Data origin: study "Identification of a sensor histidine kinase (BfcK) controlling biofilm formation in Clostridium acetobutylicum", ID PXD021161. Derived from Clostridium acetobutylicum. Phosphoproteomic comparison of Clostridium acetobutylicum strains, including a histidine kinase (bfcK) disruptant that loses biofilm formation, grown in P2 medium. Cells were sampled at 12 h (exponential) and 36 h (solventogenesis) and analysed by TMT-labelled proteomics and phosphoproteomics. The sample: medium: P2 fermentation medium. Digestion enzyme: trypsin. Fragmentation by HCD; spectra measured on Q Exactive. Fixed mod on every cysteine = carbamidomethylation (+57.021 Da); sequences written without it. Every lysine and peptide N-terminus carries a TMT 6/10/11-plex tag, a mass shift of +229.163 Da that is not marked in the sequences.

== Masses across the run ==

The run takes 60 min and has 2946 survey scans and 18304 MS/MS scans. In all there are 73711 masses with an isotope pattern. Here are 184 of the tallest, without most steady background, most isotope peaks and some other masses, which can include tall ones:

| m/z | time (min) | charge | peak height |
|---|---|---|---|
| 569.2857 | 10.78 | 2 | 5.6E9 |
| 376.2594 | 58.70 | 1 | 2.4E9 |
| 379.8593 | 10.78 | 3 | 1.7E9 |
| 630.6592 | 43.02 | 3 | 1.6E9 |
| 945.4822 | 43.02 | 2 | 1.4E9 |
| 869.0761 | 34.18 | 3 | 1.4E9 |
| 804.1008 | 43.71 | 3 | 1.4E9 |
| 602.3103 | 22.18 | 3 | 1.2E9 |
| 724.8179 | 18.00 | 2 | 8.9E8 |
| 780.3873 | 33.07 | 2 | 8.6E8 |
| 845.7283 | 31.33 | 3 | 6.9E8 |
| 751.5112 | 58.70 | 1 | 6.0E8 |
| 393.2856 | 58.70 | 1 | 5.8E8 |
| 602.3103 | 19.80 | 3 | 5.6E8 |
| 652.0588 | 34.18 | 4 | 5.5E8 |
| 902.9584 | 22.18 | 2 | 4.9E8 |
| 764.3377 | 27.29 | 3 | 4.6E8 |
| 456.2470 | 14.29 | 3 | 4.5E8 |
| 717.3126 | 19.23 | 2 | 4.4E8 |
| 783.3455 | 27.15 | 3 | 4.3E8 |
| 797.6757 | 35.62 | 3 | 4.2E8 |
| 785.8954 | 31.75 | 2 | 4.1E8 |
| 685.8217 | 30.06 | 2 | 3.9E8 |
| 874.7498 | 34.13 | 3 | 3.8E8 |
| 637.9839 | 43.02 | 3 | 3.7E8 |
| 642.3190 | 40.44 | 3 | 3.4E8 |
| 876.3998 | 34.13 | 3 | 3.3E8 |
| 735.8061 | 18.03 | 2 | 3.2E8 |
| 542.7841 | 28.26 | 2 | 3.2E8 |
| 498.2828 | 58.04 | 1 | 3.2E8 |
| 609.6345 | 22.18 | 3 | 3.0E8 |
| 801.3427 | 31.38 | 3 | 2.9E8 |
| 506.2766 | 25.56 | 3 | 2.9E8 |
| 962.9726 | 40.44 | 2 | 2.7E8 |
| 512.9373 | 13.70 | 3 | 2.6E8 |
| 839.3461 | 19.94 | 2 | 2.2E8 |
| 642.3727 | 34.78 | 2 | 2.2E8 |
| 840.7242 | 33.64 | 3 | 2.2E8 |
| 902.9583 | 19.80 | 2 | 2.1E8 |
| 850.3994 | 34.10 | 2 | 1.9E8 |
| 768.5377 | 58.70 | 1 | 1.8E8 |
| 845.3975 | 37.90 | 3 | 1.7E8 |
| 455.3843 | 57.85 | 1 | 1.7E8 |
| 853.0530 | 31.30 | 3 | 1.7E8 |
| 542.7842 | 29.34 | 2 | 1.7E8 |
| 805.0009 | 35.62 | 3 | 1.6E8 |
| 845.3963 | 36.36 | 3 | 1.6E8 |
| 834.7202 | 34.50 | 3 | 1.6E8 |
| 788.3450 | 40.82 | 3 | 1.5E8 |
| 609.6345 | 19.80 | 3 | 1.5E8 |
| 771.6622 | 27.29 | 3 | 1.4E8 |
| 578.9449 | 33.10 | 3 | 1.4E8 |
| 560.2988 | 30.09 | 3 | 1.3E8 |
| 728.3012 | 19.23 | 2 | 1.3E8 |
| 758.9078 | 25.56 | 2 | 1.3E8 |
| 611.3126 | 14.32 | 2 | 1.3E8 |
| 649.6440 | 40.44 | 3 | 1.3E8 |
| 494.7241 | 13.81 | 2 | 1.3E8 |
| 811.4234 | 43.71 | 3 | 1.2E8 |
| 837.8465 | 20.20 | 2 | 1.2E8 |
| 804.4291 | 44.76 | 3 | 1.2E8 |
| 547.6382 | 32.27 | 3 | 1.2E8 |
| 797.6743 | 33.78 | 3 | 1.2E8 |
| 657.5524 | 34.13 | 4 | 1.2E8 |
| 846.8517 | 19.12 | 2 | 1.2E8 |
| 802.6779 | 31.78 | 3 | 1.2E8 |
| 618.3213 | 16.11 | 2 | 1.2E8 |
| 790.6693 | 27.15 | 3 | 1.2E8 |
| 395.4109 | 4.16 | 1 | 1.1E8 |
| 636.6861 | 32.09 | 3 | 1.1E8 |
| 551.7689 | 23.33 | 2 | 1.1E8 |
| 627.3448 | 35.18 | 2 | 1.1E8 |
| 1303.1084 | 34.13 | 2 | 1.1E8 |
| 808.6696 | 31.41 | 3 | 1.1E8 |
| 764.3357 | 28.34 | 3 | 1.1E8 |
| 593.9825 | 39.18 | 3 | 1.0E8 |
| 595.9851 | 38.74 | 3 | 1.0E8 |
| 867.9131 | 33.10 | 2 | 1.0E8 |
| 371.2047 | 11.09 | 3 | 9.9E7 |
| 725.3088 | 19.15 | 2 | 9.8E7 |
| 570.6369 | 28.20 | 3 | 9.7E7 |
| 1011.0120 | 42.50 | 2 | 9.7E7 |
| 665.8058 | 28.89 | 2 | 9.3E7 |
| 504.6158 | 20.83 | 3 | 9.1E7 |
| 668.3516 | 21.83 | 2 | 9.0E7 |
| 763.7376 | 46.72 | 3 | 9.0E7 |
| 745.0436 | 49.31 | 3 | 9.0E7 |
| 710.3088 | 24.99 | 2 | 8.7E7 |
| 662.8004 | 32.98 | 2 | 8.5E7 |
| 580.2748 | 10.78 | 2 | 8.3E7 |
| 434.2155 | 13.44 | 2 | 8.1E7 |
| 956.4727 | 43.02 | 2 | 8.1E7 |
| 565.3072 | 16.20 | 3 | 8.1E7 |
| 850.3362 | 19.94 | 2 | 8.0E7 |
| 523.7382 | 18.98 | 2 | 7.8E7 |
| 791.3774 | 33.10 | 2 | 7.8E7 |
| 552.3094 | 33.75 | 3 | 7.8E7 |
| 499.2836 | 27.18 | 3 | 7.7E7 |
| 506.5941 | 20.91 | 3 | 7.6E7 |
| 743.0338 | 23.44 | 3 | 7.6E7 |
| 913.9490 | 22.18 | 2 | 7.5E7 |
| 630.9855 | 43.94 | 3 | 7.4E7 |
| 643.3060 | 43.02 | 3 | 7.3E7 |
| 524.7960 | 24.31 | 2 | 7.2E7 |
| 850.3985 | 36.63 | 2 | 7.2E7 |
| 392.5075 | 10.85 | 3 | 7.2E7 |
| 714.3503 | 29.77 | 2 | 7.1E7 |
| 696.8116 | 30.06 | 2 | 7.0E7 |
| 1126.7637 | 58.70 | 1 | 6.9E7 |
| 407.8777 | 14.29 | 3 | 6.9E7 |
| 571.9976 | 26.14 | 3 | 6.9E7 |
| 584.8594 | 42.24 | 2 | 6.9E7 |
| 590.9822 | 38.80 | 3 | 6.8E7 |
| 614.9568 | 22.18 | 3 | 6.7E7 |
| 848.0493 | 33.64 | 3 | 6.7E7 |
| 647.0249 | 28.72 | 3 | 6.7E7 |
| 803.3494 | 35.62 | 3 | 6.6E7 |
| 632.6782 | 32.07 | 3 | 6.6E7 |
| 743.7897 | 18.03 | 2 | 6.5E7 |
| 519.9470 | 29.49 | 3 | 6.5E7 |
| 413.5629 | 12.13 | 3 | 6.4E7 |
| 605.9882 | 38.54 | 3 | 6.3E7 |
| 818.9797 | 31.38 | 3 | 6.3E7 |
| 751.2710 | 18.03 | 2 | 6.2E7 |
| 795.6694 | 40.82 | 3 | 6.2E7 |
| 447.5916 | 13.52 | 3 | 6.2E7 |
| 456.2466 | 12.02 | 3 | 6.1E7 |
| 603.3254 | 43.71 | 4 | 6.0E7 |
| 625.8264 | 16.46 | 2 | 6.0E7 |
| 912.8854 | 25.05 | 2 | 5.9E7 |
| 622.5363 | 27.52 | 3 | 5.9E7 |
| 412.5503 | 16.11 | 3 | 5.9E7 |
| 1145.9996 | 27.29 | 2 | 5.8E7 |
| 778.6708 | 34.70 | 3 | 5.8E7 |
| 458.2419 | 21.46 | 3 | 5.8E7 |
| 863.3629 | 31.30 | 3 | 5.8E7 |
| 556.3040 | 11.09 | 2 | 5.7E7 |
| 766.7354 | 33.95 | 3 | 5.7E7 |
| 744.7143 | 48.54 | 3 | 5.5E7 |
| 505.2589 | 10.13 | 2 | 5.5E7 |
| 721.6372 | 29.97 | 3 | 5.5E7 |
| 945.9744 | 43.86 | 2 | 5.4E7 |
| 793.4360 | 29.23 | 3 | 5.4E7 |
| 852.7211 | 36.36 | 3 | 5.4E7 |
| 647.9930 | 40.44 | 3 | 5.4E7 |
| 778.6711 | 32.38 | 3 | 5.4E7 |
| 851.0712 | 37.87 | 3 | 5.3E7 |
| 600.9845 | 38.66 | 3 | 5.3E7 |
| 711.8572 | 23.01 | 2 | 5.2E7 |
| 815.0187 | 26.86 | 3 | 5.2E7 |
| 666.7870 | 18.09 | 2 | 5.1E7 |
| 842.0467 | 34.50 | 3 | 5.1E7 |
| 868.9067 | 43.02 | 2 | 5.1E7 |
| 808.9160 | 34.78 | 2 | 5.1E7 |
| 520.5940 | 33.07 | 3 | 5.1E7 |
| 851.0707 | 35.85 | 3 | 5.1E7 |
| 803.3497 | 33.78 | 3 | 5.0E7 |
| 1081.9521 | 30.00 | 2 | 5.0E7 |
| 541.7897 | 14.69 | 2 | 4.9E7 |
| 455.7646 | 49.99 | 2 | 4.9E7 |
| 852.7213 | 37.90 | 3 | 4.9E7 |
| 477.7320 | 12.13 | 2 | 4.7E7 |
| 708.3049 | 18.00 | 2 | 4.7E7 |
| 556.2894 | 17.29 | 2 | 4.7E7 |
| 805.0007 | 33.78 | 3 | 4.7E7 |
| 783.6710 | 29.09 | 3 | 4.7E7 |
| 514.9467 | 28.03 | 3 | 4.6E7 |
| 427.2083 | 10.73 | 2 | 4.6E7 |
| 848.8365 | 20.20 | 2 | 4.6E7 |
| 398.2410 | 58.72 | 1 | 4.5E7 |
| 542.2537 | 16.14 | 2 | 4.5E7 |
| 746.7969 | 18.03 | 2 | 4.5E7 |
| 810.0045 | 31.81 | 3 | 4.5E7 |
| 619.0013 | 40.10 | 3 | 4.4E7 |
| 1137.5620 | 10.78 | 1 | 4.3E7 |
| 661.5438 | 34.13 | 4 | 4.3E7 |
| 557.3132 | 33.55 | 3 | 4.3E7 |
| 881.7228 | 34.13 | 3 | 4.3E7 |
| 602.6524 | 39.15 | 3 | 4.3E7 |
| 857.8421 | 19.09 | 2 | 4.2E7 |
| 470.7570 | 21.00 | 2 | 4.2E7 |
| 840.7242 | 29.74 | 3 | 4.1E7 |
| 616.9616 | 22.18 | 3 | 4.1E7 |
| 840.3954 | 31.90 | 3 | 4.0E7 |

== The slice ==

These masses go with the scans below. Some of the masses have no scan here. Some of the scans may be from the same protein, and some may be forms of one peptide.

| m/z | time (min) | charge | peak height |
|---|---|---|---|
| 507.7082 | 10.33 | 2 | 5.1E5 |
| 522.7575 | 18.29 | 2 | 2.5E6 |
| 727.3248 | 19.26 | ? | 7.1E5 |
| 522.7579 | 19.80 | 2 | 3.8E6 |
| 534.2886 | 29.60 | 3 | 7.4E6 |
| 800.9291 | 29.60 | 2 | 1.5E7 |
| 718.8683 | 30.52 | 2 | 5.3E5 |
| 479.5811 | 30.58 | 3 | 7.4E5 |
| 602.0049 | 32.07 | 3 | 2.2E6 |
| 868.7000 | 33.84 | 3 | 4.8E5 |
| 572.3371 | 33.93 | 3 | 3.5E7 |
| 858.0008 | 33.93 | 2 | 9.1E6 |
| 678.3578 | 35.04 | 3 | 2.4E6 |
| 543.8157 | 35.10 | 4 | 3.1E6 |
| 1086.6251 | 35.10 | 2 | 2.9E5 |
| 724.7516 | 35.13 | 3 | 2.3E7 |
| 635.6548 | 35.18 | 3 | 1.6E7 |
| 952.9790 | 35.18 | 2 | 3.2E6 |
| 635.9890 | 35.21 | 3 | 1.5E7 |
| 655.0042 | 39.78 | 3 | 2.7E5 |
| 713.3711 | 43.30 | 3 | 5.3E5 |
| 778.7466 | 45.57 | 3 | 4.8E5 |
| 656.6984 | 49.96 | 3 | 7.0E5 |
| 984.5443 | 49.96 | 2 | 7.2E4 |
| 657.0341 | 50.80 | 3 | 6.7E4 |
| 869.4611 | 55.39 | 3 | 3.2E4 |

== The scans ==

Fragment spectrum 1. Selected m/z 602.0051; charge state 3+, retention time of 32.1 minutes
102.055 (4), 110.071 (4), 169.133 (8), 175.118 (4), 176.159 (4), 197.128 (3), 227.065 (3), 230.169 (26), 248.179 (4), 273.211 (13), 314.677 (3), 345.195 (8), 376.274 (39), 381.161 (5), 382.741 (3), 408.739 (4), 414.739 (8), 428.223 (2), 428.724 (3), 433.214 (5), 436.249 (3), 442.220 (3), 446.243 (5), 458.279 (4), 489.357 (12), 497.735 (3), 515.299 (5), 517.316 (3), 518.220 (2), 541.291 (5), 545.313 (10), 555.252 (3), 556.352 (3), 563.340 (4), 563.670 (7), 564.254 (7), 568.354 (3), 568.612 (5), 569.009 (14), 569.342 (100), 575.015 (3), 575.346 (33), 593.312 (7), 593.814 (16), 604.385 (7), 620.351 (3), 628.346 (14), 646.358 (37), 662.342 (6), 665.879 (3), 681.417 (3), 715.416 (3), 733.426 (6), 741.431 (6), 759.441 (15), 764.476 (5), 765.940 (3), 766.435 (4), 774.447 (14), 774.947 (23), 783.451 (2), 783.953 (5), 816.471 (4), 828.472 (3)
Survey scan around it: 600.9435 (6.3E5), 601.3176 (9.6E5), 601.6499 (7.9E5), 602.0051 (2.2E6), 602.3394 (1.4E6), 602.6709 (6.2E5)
Interpreted peaks: none
Sequence: unidentified

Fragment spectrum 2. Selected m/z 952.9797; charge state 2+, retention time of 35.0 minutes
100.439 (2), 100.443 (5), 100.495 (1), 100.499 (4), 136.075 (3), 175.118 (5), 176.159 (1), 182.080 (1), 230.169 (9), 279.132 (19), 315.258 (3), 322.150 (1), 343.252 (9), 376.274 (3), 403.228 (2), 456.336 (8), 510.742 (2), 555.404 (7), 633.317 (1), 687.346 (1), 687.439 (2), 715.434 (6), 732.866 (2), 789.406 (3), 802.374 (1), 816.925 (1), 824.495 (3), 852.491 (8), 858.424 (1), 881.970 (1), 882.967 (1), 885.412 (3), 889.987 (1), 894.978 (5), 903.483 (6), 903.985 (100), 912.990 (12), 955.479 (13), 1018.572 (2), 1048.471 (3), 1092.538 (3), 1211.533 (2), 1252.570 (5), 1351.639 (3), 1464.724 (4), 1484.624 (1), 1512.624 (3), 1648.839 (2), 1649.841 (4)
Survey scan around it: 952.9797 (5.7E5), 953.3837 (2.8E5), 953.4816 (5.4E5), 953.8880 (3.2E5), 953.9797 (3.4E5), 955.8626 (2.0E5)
Interpreted peaks: 175.118 -> y1, 403.228 -> y3, 633.317 -> y5, 789.406 -> y7, 343.252 -> b1, 456.336 -> b2, 555.404 -> b3, 715.434 -> b4, 852.491 -> b5, 687.346 -> b10++, 858.424 -> y8-H3PO4, 955.479 -> y9-H3PO4, 1092.538 -> y10-H3PO4, 1252.570 -> y11-H3PO4, 1351.639 -> y12-H3PO4, 1464.724 -> y13-H3PO4, 732.866 -> y13-H3PO4++, 1018.572 -> b7-H3PO4, 816.925 -> b13-H3PO4++, 315.258 -> a1, 687.439 -> a4, 824.495 -> a5, 903.985 -> parent-H3PO4++, 230.169 -> intact tag
Sequence: ILVCHPS(ph)GVTEVER
Match confidence: 0.99

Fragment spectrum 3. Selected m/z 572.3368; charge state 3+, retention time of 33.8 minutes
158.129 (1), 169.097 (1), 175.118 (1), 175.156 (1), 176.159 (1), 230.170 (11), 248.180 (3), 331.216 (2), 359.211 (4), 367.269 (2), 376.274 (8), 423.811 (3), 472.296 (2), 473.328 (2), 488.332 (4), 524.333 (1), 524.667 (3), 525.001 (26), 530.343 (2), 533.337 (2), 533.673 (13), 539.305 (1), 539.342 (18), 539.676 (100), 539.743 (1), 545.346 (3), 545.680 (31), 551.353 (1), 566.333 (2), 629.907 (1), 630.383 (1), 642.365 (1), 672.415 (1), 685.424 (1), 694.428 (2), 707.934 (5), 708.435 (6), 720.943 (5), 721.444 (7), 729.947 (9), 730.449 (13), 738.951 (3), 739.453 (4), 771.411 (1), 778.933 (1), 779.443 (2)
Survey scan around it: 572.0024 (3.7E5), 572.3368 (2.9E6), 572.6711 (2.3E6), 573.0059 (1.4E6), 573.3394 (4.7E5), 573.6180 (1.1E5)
Interpreted peaks: 376.274 -> y1, 367.269 -> y2++, 423.811 -> y3++, 488.332 -> y4++, 359.211 -> b1, 472.296 -> b2, 629.907 -> y7-H3PO4++, 642.365 -> b4-H3PO4, 771.411 -> b5-H3PO4, 331.216 -> a1, 545.346 -> a3, 539.676 -> parent-H3PO4+++, 566.333 -> parent-H2O+++, 230.170 -> intact tag
Sequence: ELTS(ph)EIKK
Match confidence: 0.55
Other contenders: ELT(ph)SEIKK, probability 0.45
The doubt is over which residue is modified.

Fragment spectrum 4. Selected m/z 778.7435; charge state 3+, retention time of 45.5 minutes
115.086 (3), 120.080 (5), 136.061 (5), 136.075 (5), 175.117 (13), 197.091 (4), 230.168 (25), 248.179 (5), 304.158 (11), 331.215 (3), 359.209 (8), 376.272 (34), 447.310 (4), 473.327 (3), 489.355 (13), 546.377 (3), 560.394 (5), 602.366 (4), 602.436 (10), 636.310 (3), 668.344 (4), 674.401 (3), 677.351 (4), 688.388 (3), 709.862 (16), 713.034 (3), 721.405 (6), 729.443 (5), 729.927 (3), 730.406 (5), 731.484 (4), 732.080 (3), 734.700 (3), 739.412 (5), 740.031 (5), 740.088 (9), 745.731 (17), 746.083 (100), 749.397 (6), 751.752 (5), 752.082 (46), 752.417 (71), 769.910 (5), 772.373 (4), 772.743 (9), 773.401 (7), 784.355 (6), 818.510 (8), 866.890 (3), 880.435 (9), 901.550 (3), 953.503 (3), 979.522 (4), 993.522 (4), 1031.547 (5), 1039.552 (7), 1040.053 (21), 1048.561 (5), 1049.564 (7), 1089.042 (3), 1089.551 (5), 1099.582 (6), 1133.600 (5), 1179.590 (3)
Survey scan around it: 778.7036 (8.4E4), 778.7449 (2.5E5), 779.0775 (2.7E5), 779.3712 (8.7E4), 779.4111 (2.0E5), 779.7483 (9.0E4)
Interpreted peaks: 376.272 -> y1, 489.355 -> y2, 602.436 -> y3, 731.484 -> y4, 818.510 -> y5, 359.209 -> b1, 636.310 -> b3, 749.397 -> b4, 880.435 -> b5, 993.522 -> b6, 1179.590 -> b8, 668.344 -> b9++, 866.890 -> b12++, 901.550 -> y6-H3PO4, 709.862 -> b10-H3PO4++, 331.215 -> a1, 721.405 -> a4, 746.083 -> parent-H3PO4+++, 136.075 -> Y immonium, 230.168 -> intact tag
Sequence: EYNLMIGERT(ph)SEIIK
Match confidence: 0.98

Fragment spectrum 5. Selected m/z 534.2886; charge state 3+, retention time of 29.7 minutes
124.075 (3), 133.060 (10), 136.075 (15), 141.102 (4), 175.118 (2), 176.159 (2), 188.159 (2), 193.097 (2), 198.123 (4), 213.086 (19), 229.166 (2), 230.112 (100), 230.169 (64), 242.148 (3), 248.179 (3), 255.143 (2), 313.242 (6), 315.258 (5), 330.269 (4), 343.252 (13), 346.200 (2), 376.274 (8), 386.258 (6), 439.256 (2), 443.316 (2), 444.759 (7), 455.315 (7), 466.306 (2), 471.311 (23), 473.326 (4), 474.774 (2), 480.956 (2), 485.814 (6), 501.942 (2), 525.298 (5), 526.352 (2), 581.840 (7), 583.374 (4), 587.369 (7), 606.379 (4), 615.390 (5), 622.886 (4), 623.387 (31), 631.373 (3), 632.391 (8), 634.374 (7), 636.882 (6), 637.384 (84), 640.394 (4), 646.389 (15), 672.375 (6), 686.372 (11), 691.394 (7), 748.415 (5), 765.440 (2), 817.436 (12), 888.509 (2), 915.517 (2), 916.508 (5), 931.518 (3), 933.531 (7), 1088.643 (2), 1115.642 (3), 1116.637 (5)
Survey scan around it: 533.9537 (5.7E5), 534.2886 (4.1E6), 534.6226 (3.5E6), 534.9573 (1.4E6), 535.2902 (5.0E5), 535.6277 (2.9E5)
Interpreted peaks: 133.060 -> y1, 230.112 -> y2, 587.369 -> y3, 343.252 -> b1, 471.311 -> b2, 634.374 -> b3, 691.394 -> b4, 748.415 -> b5, 686.372 -> b8++, 213.086 -> y2-NH3, 817.436 -> b6-H3PO4, 916.508 -> b7-H3PO4, 637.384 -> b8-H3PO4++, 315.258 -> a1, 443.316 -> a2, 606.379 -> a3, 455.315 -> internal-KP, 136.075 -> Y immonium, 230.169 -> intact tag
Sequence: IQYGGS(ph)VKPN
Match confidence: 0.99

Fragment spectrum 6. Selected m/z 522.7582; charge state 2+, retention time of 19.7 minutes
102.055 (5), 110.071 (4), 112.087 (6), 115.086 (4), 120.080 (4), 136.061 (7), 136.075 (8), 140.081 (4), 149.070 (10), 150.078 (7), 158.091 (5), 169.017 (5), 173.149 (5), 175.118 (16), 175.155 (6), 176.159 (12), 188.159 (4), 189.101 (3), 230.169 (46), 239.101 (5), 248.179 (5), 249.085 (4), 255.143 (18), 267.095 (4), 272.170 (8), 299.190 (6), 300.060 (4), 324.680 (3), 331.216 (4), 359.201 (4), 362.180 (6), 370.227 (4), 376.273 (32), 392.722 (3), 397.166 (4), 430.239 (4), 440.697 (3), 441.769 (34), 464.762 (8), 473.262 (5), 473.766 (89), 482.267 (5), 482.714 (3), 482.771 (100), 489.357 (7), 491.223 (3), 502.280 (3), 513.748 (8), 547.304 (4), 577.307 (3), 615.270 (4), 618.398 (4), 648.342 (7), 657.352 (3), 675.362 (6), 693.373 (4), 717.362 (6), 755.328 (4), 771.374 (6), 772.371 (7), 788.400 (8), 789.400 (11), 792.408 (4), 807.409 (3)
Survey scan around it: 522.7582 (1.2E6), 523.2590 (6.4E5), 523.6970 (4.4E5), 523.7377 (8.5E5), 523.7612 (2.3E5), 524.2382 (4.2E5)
Interpreted peaks: 175.118 -> y1, 272.170 -> y2, 359.201 -> y3, 430.239 -> y4, 577.307 -> y5, 648.342 -> y6, 397.166 -> b1, 615.270 -> b3, 158.091 -> y1-NH3, 255.143 -> y2-NH3, 370.227 -> b2-H3PO4, 675.362 -> b5-H3PO4, 755.328 -> b5-H2O, 473.766 -> parent-H3PO4++, 513.748 -> parent-H2O++, 112.087 -> R-NH3 immonium, 120.080 -> F immonium, 230.169 -> intact tag
Sequence: S(ph)AFASPR
Match confidence: 0.99

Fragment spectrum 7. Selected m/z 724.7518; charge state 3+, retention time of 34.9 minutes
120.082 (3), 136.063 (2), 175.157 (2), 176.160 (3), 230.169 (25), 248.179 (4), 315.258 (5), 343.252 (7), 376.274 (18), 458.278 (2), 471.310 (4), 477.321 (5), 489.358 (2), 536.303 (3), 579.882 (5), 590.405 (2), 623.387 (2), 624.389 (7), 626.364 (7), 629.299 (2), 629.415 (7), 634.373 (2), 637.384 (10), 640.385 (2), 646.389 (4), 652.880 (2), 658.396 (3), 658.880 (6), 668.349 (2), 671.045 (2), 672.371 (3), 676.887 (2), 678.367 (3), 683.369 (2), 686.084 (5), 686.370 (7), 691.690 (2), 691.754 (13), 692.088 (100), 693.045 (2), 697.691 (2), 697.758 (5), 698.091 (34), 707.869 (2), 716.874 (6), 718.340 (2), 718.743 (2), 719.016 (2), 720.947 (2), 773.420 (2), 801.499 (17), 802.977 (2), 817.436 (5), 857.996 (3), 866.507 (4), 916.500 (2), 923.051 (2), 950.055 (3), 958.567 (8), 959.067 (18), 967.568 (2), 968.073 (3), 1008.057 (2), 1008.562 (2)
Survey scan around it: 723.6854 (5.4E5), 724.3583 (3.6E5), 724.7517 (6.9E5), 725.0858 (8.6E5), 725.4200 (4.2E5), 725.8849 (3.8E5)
Relative to scan 5, this peptide measures about 571.39 Da heavier. The peaks in common include scan 5's b1, b2, b3 and b8++. Shifted by that mass: scan 5's y2 to 801.499 (y5 here).
Interpreted peaks: 376.274 -> y1, 489.358 -> y2, 590.405 -> y3, 801.499 -> y5, 579.882 -> y6++, 629.415 -> y7++, 343.252 -> b1, 471.310 -> b2, 634.373 -> b3, 686.370 -> b8++, 720.947 -> y10-H3PO4++, 866.507 -> y12-H3PO4++, 817.436 -> b6-H3PO4, 916.500 -> b7-H3PO4, 637.384 -> b8-H3PO4++, 315.258 -> a1, 692.088 -> parent-H3PO4+++, 718.743 -> parent-H2O+++, 230.169 -> intact tag
Sequence: IQYGGS(ph)VKPNTIK
Match confidence: 0.99

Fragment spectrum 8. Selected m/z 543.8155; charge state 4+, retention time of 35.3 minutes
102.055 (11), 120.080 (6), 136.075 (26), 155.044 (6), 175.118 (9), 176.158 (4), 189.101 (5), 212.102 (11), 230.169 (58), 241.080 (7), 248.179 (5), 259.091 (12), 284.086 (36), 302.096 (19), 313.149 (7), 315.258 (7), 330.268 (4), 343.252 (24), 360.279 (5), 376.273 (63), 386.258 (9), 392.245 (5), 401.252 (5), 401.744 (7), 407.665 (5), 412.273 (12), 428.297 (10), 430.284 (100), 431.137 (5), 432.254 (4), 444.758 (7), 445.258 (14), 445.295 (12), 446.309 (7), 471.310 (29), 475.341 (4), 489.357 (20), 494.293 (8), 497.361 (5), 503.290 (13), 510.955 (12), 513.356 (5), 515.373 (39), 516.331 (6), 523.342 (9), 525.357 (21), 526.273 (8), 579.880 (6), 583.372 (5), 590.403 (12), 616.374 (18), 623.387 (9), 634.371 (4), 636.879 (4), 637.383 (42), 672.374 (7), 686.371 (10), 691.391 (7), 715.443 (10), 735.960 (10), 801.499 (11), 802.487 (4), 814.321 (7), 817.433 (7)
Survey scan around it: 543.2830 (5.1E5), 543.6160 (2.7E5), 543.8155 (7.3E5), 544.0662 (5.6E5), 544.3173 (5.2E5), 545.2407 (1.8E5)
Same neutral mass as scan 7, in a different charge state and at about the same time. Shared peaks include scan 7's b2, b3, b8++, y1, y2, y3, y5 and y6++.
Interpreted peaks: 376.273 -> y1, 489.357 -> y2, 590.403 -> y3, 801.499 -> y5, 401.252 -> y5++, 579.880 -> y6++, 343.252 -> b1, 471.310 -> b2, 634.371 -> b3, 691.391 -> b4, 686.371 -> b8++, 392.245 -> y5-H2O++, 817.433 -> b6-H3PO4, 637.383 -> b8-H3PO4++, 315.258 -> a1, 313.149 -> internal-PNT, 136.075 -> Y immonium, 230.169 -> intact tag
Sequence: IQYGGS(ph)VKPNTIK
Match confidence: 0.99

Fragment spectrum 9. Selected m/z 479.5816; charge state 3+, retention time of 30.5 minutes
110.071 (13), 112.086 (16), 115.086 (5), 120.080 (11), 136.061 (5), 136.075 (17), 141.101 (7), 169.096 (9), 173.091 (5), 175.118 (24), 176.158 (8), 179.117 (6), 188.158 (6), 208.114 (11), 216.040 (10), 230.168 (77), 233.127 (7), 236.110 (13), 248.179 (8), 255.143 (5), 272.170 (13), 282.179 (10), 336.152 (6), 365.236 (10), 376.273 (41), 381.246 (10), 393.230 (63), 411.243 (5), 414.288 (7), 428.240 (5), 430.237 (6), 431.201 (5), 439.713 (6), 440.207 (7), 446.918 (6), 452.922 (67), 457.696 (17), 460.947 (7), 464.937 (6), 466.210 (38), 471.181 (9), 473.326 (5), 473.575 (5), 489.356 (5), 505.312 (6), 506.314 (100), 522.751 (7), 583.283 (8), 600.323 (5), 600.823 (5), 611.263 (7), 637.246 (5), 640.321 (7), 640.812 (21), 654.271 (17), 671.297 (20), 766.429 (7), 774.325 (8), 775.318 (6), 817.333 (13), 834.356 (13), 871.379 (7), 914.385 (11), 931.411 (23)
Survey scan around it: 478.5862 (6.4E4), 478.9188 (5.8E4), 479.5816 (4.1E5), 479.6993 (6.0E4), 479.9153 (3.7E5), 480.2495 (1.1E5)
Interpreted peaks: 175.118 -> y1, 272.170 -> y2, 671.297 -> y4, 336.152 -> y4++, 834.356 -> y5, 931.411 -> y6, 466.210 -> y6++, 522.751 -> y7++, 393.230 -> b1, 506.314 -> b2, 766.429 -> b4, 583.283 -> b6++, 255.143 -> y2-NH3, 411.243 -> y3-NH3, 654.271 -> y4-NH3, 817.333 -> y5-NH3, 914.385 -> y6-NH3, 457.696 -> y6-NH3++, 365.236 -> a1, 446.918 -> parent-H3PO4+++, 473.575 -> parent-H2O+++, 112.086 -> R-NH3 immonium, 136.075 -> Y immonium, 216.040 -> Y(ph) immonium, 230.168 -> intact tag
Sequence: YLPYY(ph)RPR
Match confidence: 0.99

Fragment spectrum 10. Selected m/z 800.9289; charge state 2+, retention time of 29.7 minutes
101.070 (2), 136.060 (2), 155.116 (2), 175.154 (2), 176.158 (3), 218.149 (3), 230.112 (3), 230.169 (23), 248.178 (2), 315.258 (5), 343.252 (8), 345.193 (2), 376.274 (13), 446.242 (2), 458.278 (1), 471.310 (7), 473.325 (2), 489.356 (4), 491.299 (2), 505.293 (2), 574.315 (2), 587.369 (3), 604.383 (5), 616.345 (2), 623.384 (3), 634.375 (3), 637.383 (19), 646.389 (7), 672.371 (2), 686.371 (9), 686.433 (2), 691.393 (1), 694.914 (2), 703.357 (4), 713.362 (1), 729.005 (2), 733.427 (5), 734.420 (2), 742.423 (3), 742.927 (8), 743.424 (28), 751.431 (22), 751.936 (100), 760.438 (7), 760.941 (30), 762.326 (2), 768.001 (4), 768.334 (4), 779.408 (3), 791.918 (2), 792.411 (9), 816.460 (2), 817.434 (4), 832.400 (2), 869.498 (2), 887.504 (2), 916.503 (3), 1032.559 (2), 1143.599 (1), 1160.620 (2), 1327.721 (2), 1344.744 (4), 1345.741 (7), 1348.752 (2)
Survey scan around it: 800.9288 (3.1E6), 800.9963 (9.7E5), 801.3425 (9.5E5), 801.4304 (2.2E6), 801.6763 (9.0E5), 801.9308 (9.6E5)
The same neutral mass as scan 5, in a different charge state and at about the same time. The peaks in common include scan 5's b1, b2, b3, b4, b8++, y2 and y3.
Interpreted peaks: 230.112 -> y2, 587.369 -> y3, 686.433 -> y4, 343.252 -> b1, 471.310 -> b2, 634.375 -> b3, 691.393 -> b4, 686.371 -> b8++, 869.498 -> y7-H3PO4, 1032.559 -> y8-H3PO4, 1160.620 -> y9-H3PO4, 817.434 -> b6-H3PO4, 916.503 -> b7-H3PO4, 637.383 -> b8-H3PO4++, 315.258 -> a1, 751.936 -> parent-H3PO4++, 791.918 -> parent-H2O++, 792.411 -> parent-NH3++, 101.070 -> Q immonium, 230.169 -> intact tag
Sequence: IQYGGS(ph)VKPN
Match confidence: 0.99

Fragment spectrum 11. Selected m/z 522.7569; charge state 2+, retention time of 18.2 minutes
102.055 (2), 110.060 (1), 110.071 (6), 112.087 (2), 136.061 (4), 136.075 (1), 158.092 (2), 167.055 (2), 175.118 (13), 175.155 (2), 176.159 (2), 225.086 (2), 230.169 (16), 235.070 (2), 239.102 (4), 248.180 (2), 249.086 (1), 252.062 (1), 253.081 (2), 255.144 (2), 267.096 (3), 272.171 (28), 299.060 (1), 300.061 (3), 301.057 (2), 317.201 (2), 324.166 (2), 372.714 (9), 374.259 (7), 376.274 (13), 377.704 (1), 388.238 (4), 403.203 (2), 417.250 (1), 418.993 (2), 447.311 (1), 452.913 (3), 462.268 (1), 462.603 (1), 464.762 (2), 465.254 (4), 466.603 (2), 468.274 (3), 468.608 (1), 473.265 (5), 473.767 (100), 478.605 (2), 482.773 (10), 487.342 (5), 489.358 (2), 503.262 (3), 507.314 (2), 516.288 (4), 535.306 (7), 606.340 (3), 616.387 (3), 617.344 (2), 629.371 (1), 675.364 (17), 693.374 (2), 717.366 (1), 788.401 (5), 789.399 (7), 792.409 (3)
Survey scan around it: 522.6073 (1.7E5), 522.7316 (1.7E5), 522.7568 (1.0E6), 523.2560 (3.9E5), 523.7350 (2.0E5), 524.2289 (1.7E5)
Interpreted peaks: 175.118 -> y1, 272.171 -> y2, 317.201 -> b1, 388.238 -> b2, 535.306 -> b3, 606.340 -> b4, 158.092 -> y1-NH3, 255.144 -> y2-NH3, 675.364 -> b5-H3PO4, 507.314 -> a3, 473.767 -> parent-H3PO4++, 112.087 -> R-NH3 immonium, 230.169 -> intact tag
Sequence: SAFAS(ph)PR
Match confidence: 0.99

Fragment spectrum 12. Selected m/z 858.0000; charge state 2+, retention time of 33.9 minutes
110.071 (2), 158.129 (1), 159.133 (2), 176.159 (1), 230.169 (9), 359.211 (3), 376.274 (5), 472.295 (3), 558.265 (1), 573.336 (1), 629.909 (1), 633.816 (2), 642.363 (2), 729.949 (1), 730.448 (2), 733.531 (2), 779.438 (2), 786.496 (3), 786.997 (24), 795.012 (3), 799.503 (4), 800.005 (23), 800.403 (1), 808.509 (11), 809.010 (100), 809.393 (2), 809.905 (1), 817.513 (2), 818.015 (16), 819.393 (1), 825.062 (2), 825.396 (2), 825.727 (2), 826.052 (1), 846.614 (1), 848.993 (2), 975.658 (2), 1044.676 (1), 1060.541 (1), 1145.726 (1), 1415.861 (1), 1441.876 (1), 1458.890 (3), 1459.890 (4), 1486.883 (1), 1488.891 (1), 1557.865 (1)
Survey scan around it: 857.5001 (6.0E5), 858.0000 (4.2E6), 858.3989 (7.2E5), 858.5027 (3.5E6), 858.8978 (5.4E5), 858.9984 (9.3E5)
Interpreted peaks: 376.274 -> y1, 733.531 -> y2, 846.614 -> y3, 975.658 -> y4, 359.211 -> b1, 472.295 -> b2, 1044.676 -> y5-H3PO4, 1145.726 -> y6-H3PO4, 629.909 -> y7-H3PO4++, 642.363 -> b4-H3PO4, 809.010 -> parent-H3PO4++, 848.993 -> parent-H2O++, 230.169 -> intact tag
Sequence: ELTS(ph)EIKK
Match confidence: 0.95

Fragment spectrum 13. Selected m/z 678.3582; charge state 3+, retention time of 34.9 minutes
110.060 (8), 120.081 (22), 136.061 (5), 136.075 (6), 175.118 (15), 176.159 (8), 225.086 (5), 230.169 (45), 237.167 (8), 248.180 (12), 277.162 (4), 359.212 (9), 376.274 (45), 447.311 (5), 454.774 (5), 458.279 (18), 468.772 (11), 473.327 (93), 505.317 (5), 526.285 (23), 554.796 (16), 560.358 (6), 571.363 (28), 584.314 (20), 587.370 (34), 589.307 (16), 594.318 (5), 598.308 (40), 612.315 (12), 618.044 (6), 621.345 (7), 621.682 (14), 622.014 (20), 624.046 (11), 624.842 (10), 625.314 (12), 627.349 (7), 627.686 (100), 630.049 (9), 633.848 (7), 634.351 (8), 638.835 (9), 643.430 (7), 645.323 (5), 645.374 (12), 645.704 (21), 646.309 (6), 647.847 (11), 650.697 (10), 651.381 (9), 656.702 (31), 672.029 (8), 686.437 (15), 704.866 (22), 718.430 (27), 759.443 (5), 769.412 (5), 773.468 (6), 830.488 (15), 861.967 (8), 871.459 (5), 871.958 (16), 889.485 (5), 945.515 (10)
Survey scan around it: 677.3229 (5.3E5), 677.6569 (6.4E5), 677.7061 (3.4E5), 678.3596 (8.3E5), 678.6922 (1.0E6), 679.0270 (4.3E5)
Interpreted peaks: none
Sequence: unidentified

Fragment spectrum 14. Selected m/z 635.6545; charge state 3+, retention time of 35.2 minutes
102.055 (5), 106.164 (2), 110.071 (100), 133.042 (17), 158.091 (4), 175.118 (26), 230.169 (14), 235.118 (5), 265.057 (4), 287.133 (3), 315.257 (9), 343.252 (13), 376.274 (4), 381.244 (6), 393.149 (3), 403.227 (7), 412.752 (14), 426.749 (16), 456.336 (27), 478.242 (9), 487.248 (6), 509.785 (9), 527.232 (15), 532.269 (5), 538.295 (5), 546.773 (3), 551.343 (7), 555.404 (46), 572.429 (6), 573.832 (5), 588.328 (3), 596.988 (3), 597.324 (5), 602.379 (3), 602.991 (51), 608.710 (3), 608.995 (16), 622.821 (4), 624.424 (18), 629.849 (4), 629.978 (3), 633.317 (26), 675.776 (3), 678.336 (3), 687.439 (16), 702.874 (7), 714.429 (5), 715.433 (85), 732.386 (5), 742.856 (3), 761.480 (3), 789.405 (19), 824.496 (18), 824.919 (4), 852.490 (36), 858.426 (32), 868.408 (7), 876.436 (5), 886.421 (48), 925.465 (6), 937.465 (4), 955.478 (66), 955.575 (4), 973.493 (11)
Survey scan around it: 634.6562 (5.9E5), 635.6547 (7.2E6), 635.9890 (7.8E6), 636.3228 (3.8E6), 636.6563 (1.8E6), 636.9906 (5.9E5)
The same neutral mass as scan 2, in a different charge state and at about the same time. The peaks in common include that scan's b2, b3, b4, b5, y1, y3, y5 and y7.
Interpreted peaks: 175.118 -> y1, 403.227 -> y3, 532.269 -> y4, 633.317 -> y5, 732.386 -> y6, 789.405 -> y7, 527.232 -> y9++, 675.776 -> y11++, 343.252 -> b1, 456.336 -> b2, 555.404 -> b3, 715.433 -> b4, 852.490 -> b5, 426.749 -> b5++, 158.091 -> y1-NH3, 287.133 -> y2-NH3, 858.426 -> y8-H3PO4, 955.478 -> y9-H3PO4, 478.242 -> y9-H3PO4++, 546.773 -> y10-H3PO4++, 509.785 -> b7-H3PO4++, 538.295 -> b8-H3PO4++, 678.336 -> b10-H2O++, 702.874 -> b11-H3PO4++, 742.856 -> b11-H2O++, 315.257 -> a1, 687.439 -> a4, 824.496 -> a5, 602.991 -> parent-H3PO4+++, 629.978 -> parent-NH3+++, 235.118 -> internal-HP, 265.057 -> internal-PS(ph), 102.055 -> E immonium, 110.071 -> H immonium, 133.042 -> C(cam) immonium, 230.169 -> intact tag
Sequence: ILVCHPS(ph)GVTEVER
Match confidence: 0.99

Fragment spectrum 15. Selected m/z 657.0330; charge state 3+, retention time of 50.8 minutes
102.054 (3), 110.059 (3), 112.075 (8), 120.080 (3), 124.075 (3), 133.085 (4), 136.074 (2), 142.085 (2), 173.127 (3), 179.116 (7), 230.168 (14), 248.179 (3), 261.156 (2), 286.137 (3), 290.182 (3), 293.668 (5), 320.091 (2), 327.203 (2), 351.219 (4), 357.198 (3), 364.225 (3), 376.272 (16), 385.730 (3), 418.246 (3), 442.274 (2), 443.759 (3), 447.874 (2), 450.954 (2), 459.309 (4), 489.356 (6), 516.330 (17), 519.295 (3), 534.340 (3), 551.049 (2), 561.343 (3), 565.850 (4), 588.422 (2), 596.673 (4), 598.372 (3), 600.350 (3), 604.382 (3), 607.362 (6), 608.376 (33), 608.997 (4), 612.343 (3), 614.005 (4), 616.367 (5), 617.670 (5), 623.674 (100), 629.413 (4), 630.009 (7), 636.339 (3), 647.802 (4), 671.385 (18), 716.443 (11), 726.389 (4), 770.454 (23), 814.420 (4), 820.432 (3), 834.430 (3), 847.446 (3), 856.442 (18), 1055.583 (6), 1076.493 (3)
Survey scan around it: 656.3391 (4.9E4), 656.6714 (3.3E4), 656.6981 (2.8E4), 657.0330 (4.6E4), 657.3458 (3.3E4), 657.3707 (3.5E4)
Interpreted peaks: 376.272 -> y1, 814.420 -> y5, 600.350 -> b4, 671.385 -> b5, 770.454 -> b6, 1055.583 -> b9, 459.309 -> y2-H3PO4, 516.330 -> y3-H3PO4, 629.413 -> y4-H3PO4, 716.443 -> y5-H3PO4, 286.137 -> internal-IGD, 230.168 -> intact tag
Sequence: IDAAAVIGDVSLGT(ph)K picked at isotope +1
Match confidence: 0.80
Other contenders: IDAAAVIGDVS(ph)LGTK picked at isotope +1, probability 0.15
The doubt is over which residue is modified.

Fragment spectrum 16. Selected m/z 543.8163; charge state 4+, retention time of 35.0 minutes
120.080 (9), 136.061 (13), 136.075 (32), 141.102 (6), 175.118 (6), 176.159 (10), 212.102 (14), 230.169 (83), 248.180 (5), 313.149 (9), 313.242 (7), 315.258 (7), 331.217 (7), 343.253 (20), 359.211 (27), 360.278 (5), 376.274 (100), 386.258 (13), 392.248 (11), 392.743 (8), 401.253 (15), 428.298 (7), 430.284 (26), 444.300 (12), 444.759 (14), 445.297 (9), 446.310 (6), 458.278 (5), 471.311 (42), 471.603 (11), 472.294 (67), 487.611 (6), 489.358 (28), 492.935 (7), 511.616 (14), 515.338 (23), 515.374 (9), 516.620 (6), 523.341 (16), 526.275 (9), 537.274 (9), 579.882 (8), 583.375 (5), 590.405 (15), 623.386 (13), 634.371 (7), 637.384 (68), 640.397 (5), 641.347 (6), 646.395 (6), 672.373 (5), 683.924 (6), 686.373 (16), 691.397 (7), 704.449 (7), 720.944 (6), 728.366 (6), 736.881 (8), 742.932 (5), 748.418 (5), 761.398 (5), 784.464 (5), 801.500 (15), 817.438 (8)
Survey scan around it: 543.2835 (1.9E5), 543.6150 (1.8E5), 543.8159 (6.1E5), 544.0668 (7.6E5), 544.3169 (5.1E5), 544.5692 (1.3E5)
Same neutral mass as scan 7, at another charge and at about the same time. The peaks in common include that scan's b2, b3, b8++, y1, y2, y3, y5 and y6++.
Interpreted peaks: 376.274 -> y1, 489.358 -> y2, 590.405 -> y3, 704.449 -> y4, 801.500 -> y5, 401.253 -> y5++, 579.882 -> y6++, 343.253 -> b1, 471.311 -> b2, 634.371 -> b3, 691.397 -> b4, 748.418 -> b5, 686.373 -> b8++, 392.248 -> y5-H2O++, 392.743 -> y5-NH3++, 720.944 -> y10-H3PO4++, 817.438 -> b6-H3PO4, 637.384 -> b8-H3PO4++, 742.932 -> b10-H3PO4++, 315.258 -> a1, 212.102 -> internal-PN, 313.149 -> internal-PNT, 136.075 -> Y immonium, 230.169 -> intact tag
Sequence: IQYGGS(ph)VKPNTIK
Match confidence: 0.99

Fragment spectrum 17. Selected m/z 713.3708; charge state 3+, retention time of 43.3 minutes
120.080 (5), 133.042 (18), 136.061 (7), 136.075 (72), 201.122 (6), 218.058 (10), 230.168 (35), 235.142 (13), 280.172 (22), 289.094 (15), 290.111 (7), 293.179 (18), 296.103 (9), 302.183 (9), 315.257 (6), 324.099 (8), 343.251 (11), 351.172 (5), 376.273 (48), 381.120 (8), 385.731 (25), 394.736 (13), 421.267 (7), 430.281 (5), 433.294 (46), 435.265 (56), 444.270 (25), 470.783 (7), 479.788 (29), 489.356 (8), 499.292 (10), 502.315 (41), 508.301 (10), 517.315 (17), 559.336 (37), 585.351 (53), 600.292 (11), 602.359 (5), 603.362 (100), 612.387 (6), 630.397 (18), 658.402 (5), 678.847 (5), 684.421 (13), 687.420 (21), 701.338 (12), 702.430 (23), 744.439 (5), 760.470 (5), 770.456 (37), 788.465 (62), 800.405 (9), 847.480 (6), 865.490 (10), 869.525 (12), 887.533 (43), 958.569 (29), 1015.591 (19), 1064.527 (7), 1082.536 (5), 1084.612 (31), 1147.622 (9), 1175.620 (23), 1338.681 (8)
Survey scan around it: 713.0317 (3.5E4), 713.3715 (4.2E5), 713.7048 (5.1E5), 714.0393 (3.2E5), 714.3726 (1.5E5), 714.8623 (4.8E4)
Interpreted peaks: 376.273 -> y1, 433.294 -> y2, 600.292 -> y3, 701.338 -> y4, 351.172 -> y4++, 800.405 -> y5, 343.251 -> b1, 430.281 -> b2, 517.315 -> b3, 630.397 -> b4, 687.420 -> b5, 788.465 -> b6, 887.533 -> b7, 958.569 -> b8, 1015.591 -> b9, 1175.620 -> b10, 1338.681 -> b11, 502.315 -> y3-H3PO4, 603.362 -> y4-H3PO4, 302.183 -> y4-H3PO4++, 702.430 -> y5-H3PO4, 865.490 -> y6-H3PO4, 1082.536 -> y8-H3PO4, 612.387 -> b4-H2O, 770.456 -> b6-H2O, 869.525 -> b7-H2O, 315.257 -> a1, 760.470 -> a6, 1147.622 -> a10, 201.122 -> internal-SI, 218.058 -> internal-GC, 289.094 -> internal-AGC, 296.103 -> internal-CY-CO, 324.099 -> internal-CY, 381.120 -> internal-GCY, 133.042 -> C(cam) immonium, 136.075 -> Y immonium, 230.168 -> intact tag
Sequence: ISSIGTVAGCYVTS(ph)GK
Match confidence: 0.99

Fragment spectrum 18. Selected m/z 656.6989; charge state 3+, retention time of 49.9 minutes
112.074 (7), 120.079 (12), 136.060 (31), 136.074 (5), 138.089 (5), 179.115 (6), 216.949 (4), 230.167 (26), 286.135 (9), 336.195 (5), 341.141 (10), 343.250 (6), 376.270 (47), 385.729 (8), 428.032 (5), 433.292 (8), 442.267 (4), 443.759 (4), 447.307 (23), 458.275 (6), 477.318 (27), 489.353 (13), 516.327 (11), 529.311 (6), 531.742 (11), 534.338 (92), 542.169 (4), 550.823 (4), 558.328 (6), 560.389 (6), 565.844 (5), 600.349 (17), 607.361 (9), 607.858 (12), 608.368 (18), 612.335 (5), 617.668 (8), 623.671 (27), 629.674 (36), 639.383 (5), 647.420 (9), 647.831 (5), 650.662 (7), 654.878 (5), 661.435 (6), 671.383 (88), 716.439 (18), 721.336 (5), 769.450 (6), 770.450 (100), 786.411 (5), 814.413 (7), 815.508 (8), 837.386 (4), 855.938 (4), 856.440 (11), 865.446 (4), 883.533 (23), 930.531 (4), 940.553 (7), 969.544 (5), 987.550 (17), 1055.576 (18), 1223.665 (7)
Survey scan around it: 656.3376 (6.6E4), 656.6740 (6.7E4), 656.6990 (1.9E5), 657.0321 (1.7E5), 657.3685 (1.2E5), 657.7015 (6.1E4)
Interpreted peaks: 376.270 -> y1, 477.318 -> y2, 534.338 -> y3, 647.420 -> y4, 814.413 -> y5, 343.250 -> b1, 458.275 -> b2, 529.311 -> b3, 600.349 -> b4, 671.383 -> b5, 770.450 -> b6, 883.533 -> b7, 940.553 -> b8, 1055.576 -> b9, 516.327 -> y3-H2O, 716.439 -> y5-H3PO4, 815.508 -> y6-H3PO4, 930.531 -> y7-H3PO4, 987.550 -> y8-H3PO4, 550.823 -> y9-H3PO4++, 1223.665 -> b11-H3PO4, 286.135 -> internal-IGD, 230.167 -> intact tag
Sequence: IDAAAVIGDVS(ph)LGTK
Match confidence: 0.99

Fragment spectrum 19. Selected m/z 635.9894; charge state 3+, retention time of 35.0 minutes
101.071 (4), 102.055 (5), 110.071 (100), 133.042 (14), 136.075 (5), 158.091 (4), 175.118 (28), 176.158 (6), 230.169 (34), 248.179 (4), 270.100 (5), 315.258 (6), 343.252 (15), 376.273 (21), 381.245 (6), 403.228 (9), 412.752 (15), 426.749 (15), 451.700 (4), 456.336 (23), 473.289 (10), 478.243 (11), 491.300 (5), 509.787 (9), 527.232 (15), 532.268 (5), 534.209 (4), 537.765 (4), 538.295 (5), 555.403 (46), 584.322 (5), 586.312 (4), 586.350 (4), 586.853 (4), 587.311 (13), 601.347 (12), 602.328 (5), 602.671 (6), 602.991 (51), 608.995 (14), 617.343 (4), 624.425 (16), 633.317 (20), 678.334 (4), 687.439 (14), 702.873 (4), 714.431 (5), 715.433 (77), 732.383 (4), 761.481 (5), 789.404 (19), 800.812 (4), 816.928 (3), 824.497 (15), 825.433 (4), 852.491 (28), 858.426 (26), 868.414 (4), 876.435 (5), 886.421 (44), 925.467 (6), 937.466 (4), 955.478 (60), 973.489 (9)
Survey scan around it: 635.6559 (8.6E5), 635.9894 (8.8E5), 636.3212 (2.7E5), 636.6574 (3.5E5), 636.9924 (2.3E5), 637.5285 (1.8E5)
Interpreted peaks: 175.118 -> y1, 403.228 -> y3, 532.268 -> y4, 633.317 -> y5, 732.383 -> y6, 789.404 -> y7, 527.232 -> y9++, 343.252 -> b1, 456.336 -> b2, 555.403 -> b3, 715.433 -> b4, 852.491 -> b5, 426.749 -> b5++, 158.091 -> y1-NH3, 858.426 -> y8-H3PO4, 955.478 -> y9-H3PO4, 478.243 -> y9-H3PO4++, 509.787 -> b7-H3PO4++, 538.295 -> b8-H3PO4++, 678.334 -> b10-H2O++, 702.873 -> b11-H3PO4++, 816.928 -> b13-H3PO4++, 315.258 -> a1, 687.439 -> a4, 824.497 -> a5, 602.991 -> parent-H3PO4+++, 102.055 -> E immonium, 110.071 -> H immonium, 133.042 -> C(cam) immonium, 230.169 -> intact tag
Sequence: ILVCHPS(ph)GVTEVER picked at isotope +1
Match confidence: 0.99

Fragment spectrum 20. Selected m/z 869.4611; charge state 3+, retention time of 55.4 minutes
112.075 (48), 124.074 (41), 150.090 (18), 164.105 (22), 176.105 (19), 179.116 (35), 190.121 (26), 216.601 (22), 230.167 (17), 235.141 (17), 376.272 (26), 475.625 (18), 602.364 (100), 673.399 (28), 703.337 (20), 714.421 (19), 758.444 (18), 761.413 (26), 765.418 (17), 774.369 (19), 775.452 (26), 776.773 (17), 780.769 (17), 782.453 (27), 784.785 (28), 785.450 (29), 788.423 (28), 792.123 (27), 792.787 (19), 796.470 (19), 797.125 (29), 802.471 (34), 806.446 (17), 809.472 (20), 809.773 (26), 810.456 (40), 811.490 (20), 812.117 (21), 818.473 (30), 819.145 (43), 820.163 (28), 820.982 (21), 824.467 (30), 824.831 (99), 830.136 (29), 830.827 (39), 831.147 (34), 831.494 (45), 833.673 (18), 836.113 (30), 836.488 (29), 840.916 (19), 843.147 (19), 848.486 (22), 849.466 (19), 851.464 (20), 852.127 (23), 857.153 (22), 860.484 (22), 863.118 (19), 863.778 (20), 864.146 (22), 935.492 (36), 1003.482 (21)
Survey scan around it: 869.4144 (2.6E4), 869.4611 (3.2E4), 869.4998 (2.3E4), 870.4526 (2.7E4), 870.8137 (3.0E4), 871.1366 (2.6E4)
Interpreted peaks: none
Sequence: no confident match

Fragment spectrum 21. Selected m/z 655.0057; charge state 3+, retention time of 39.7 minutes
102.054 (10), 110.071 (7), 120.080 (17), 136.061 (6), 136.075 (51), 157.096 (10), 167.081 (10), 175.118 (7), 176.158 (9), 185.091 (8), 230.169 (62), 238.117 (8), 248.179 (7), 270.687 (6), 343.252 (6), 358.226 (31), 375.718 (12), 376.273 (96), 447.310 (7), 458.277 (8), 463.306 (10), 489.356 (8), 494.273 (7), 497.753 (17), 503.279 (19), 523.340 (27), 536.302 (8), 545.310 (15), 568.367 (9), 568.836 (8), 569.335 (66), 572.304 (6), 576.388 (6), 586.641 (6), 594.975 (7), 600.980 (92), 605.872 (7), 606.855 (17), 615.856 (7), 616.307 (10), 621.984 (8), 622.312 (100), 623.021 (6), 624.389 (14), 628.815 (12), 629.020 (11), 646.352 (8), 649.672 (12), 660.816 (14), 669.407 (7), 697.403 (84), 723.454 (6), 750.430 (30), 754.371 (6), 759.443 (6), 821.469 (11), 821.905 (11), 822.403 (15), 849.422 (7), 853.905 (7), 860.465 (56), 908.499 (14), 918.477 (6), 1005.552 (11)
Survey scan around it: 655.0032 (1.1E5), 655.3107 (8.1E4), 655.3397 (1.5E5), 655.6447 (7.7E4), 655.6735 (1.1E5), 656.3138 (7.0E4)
Interpreted peaks: 376.273 -> y1, 523.340 -> y2, 624.389 -> y3, 358.226 -> b1, 568.367 -> b3, 697.403 -> b4, 860.465 -> b5, 750.430 -> y5-H3PO4, 375.718 -> y5-H3PO4++, 821.469 -> y6-H3PO4, 908.499 -> y7-H3PO4, 1005.552 -> y8-H3PO4, 503.279 -> y8-H3PO4++, 669.407 -> a4, 157.096 -> internal-PS-CO, 167.081 -> internal-PS-H2O, 185.091 -> internal-PS, 102.054 -> E immonium, 120.080 -> F immonium, 136.075 -> Y immonium, 230.169 -> intact tag
Sequence: QPLEYPSAGS(ph)TFK
Match confidence: 0.98

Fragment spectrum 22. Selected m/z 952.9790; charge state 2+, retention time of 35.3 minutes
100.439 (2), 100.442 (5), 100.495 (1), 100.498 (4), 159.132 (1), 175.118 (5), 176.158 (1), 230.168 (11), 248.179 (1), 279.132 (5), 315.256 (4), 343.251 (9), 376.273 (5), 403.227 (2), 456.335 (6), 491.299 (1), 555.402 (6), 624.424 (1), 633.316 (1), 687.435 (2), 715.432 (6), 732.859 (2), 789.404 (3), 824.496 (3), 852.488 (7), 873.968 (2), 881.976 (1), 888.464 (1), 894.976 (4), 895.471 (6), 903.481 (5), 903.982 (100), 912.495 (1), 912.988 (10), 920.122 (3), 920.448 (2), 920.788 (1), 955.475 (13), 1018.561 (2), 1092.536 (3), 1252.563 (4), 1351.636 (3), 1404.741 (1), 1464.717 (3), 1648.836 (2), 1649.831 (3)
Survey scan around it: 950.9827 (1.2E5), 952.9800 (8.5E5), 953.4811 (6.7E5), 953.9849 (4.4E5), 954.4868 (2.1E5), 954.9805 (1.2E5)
Same precursor as scan 2 and at about the same time. The peaks in common include that scan's b2, b3, b4, b5, y1, y3, y5 and y7.
Interpreted peaks: 175.118 -> y1, 403.227 -> y3, 633.316 -> y5, 789.404 -> y7, 343.251 -> b1, 456.335 -> b2, 555.402 -> b3, 715.432 -> b4, 852.488 -> b5, 955.475 -> y9-H3PO4, 1092.536 -> y10-H3PO4, 1252.563 -> y11-H3PO4, 1351.636 -> y12-H3PO4, 1464.717 -> y13-H3PO4, 732.859 -> y13-H3PO4++, 1018.561 -> b7-H3PO4, 1404.741 -> b11-H3PO4, 315.256 -> a1, 687.435 -> a4, 824.496 -> a5, 903.982 -> parent-H3PO4++, 230.168 -> intact tag
Sequence: ILVCHPS(ph)GVTEVER
Match confidence: 0.99

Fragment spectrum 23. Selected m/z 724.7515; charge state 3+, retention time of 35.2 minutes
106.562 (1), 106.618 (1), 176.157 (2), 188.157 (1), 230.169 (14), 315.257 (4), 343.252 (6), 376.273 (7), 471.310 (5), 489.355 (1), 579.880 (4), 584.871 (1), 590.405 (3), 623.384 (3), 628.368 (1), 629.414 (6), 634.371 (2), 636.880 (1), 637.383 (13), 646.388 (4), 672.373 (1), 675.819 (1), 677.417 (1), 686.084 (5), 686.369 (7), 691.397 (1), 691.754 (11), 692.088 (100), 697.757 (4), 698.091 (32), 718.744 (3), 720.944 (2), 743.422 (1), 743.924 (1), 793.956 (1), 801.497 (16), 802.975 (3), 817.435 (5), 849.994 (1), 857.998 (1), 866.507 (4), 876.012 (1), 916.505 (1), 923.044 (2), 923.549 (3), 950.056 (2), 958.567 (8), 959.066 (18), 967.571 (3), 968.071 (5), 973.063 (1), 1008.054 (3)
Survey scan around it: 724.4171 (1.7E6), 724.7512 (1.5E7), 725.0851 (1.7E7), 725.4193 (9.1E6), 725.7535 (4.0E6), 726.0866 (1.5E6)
The same neutral mass as scan 8, in a different charge state and at about the same time. The peaks in common include that scan's b3, b4, b8++, y1, y2, y3, y5 and y6++.
Interpreted peaks: 376.273 -> y1, 489.355 -> y2, 590.405 -> y3, 801.497 -> y5, 579.880 -> y6++, 629.414 -> y7++, 343.252 -> b1, 471.310 -> b2, 634.371 -> b3, 691.397 -> b4, 686.369 -> b8++, 720.944 -> y10-H3PO4++, 866.507 -> y12-H3PO4++, 817.435 -> b6-H3PO4, 916.505 -> b7-H3PO4, 637.383 -> b8-H3PO4++, 849.994 -> b12-H3PO4++, 315.257 -> a1, 692.088 -> parent-H3PO4+++, 718.744 -> parent-H2O+++, 230.169 -> intact tag
Sequence: IQYGGS(ph)VKPNTIK
Match confidence: 0.99

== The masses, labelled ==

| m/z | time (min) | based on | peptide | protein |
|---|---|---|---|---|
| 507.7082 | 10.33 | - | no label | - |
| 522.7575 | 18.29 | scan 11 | SAFAS(ph)PR | mreB |
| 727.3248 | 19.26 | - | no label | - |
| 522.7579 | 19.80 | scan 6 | S(ph)AFASPR | mreB |
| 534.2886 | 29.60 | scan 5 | IQYGGS(ph)VKPN | tpiA |
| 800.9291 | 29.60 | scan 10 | IQYGGS(ph)VKPN | tpiA |
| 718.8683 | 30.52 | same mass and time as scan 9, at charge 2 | YLPYY(ph)RPR | nroR |
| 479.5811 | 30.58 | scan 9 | YLPYY(ph)RPR | nroR |
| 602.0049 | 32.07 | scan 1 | no label | - |
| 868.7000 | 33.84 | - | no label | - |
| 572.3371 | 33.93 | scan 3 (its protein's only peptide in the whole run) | ELTS(ph)EIKK (site uncertain) | CA_C2017 (rests on one peptide) |
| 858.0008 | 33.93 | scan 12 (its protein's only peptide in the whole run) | ELTS(ph)EIKK | CA_C2017 (rests on one peptide) |
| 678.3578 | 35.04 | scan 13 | no label | - |
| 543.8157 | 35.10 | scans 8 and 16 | IQYGGS(ph)VKPNTIK | tpiA |
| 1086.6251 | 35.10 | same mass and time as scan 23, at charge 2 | IQYGGS(ph)VKPNTIK | tpiA |
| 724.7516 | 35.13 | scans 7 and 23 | IQYGGS(ph)VKPNTIK | tpiA |
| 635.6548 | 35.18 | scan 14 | ILVCHPS(ph)GVTEVER | mreB |
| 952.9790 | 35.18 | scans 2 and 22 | ILVCHPS(ph)GVTEVER | mreB |
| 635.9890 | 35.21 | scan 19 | ILVCHPS(ph)GVTEVER picked at isotope +1 | mreB |
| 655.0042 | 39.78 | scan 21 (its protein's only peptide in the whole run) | QPLEYPSAGS(ph)TFK | murB (rests on one peptide) |
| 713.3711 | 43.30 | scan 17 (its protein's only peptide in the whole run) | ISSIGTVAGCYVTS(ph)GK | infB (rests on one peptide) |
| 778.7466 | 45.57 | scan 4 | EYNLMIGERT(ph)SEIIK | mreB |
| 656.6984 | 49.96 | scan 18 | IDAAAVIGDVS(ph)LGTK | nroR |
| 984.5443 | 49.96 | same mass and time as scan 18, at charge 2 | IDAAAVIGDVS(ph)LGTK | nroR |
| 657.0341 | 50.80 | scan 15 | IDAAAVIGDVSLGT(ph)K picked at isotope +1 (site uncertain) | nroR |
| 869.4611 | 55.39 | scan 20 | no label | - |

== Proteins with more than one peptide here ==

- Scans 2, 4, 6, 11, 14, 19 and 22: 3 peptides of Cell shape-determining protein MreB (mreB, Q97JN1). These scans cover residues 95-115 and 197-211 of its 335 residues.
- Scans 5, 7, 8, 10, 16 and 23: 2 peptides of Triosephosphate isomerase (tpiA, O52633). These scans cover residues 207-219 of its 248 residues.
- Scans 9, 15 and 18: 2 peptides of NADH-rubredoxin oxidoreductase (nroR, Q9AL95). These scans cover residues 37-44 and 341-355 of its 379 residues.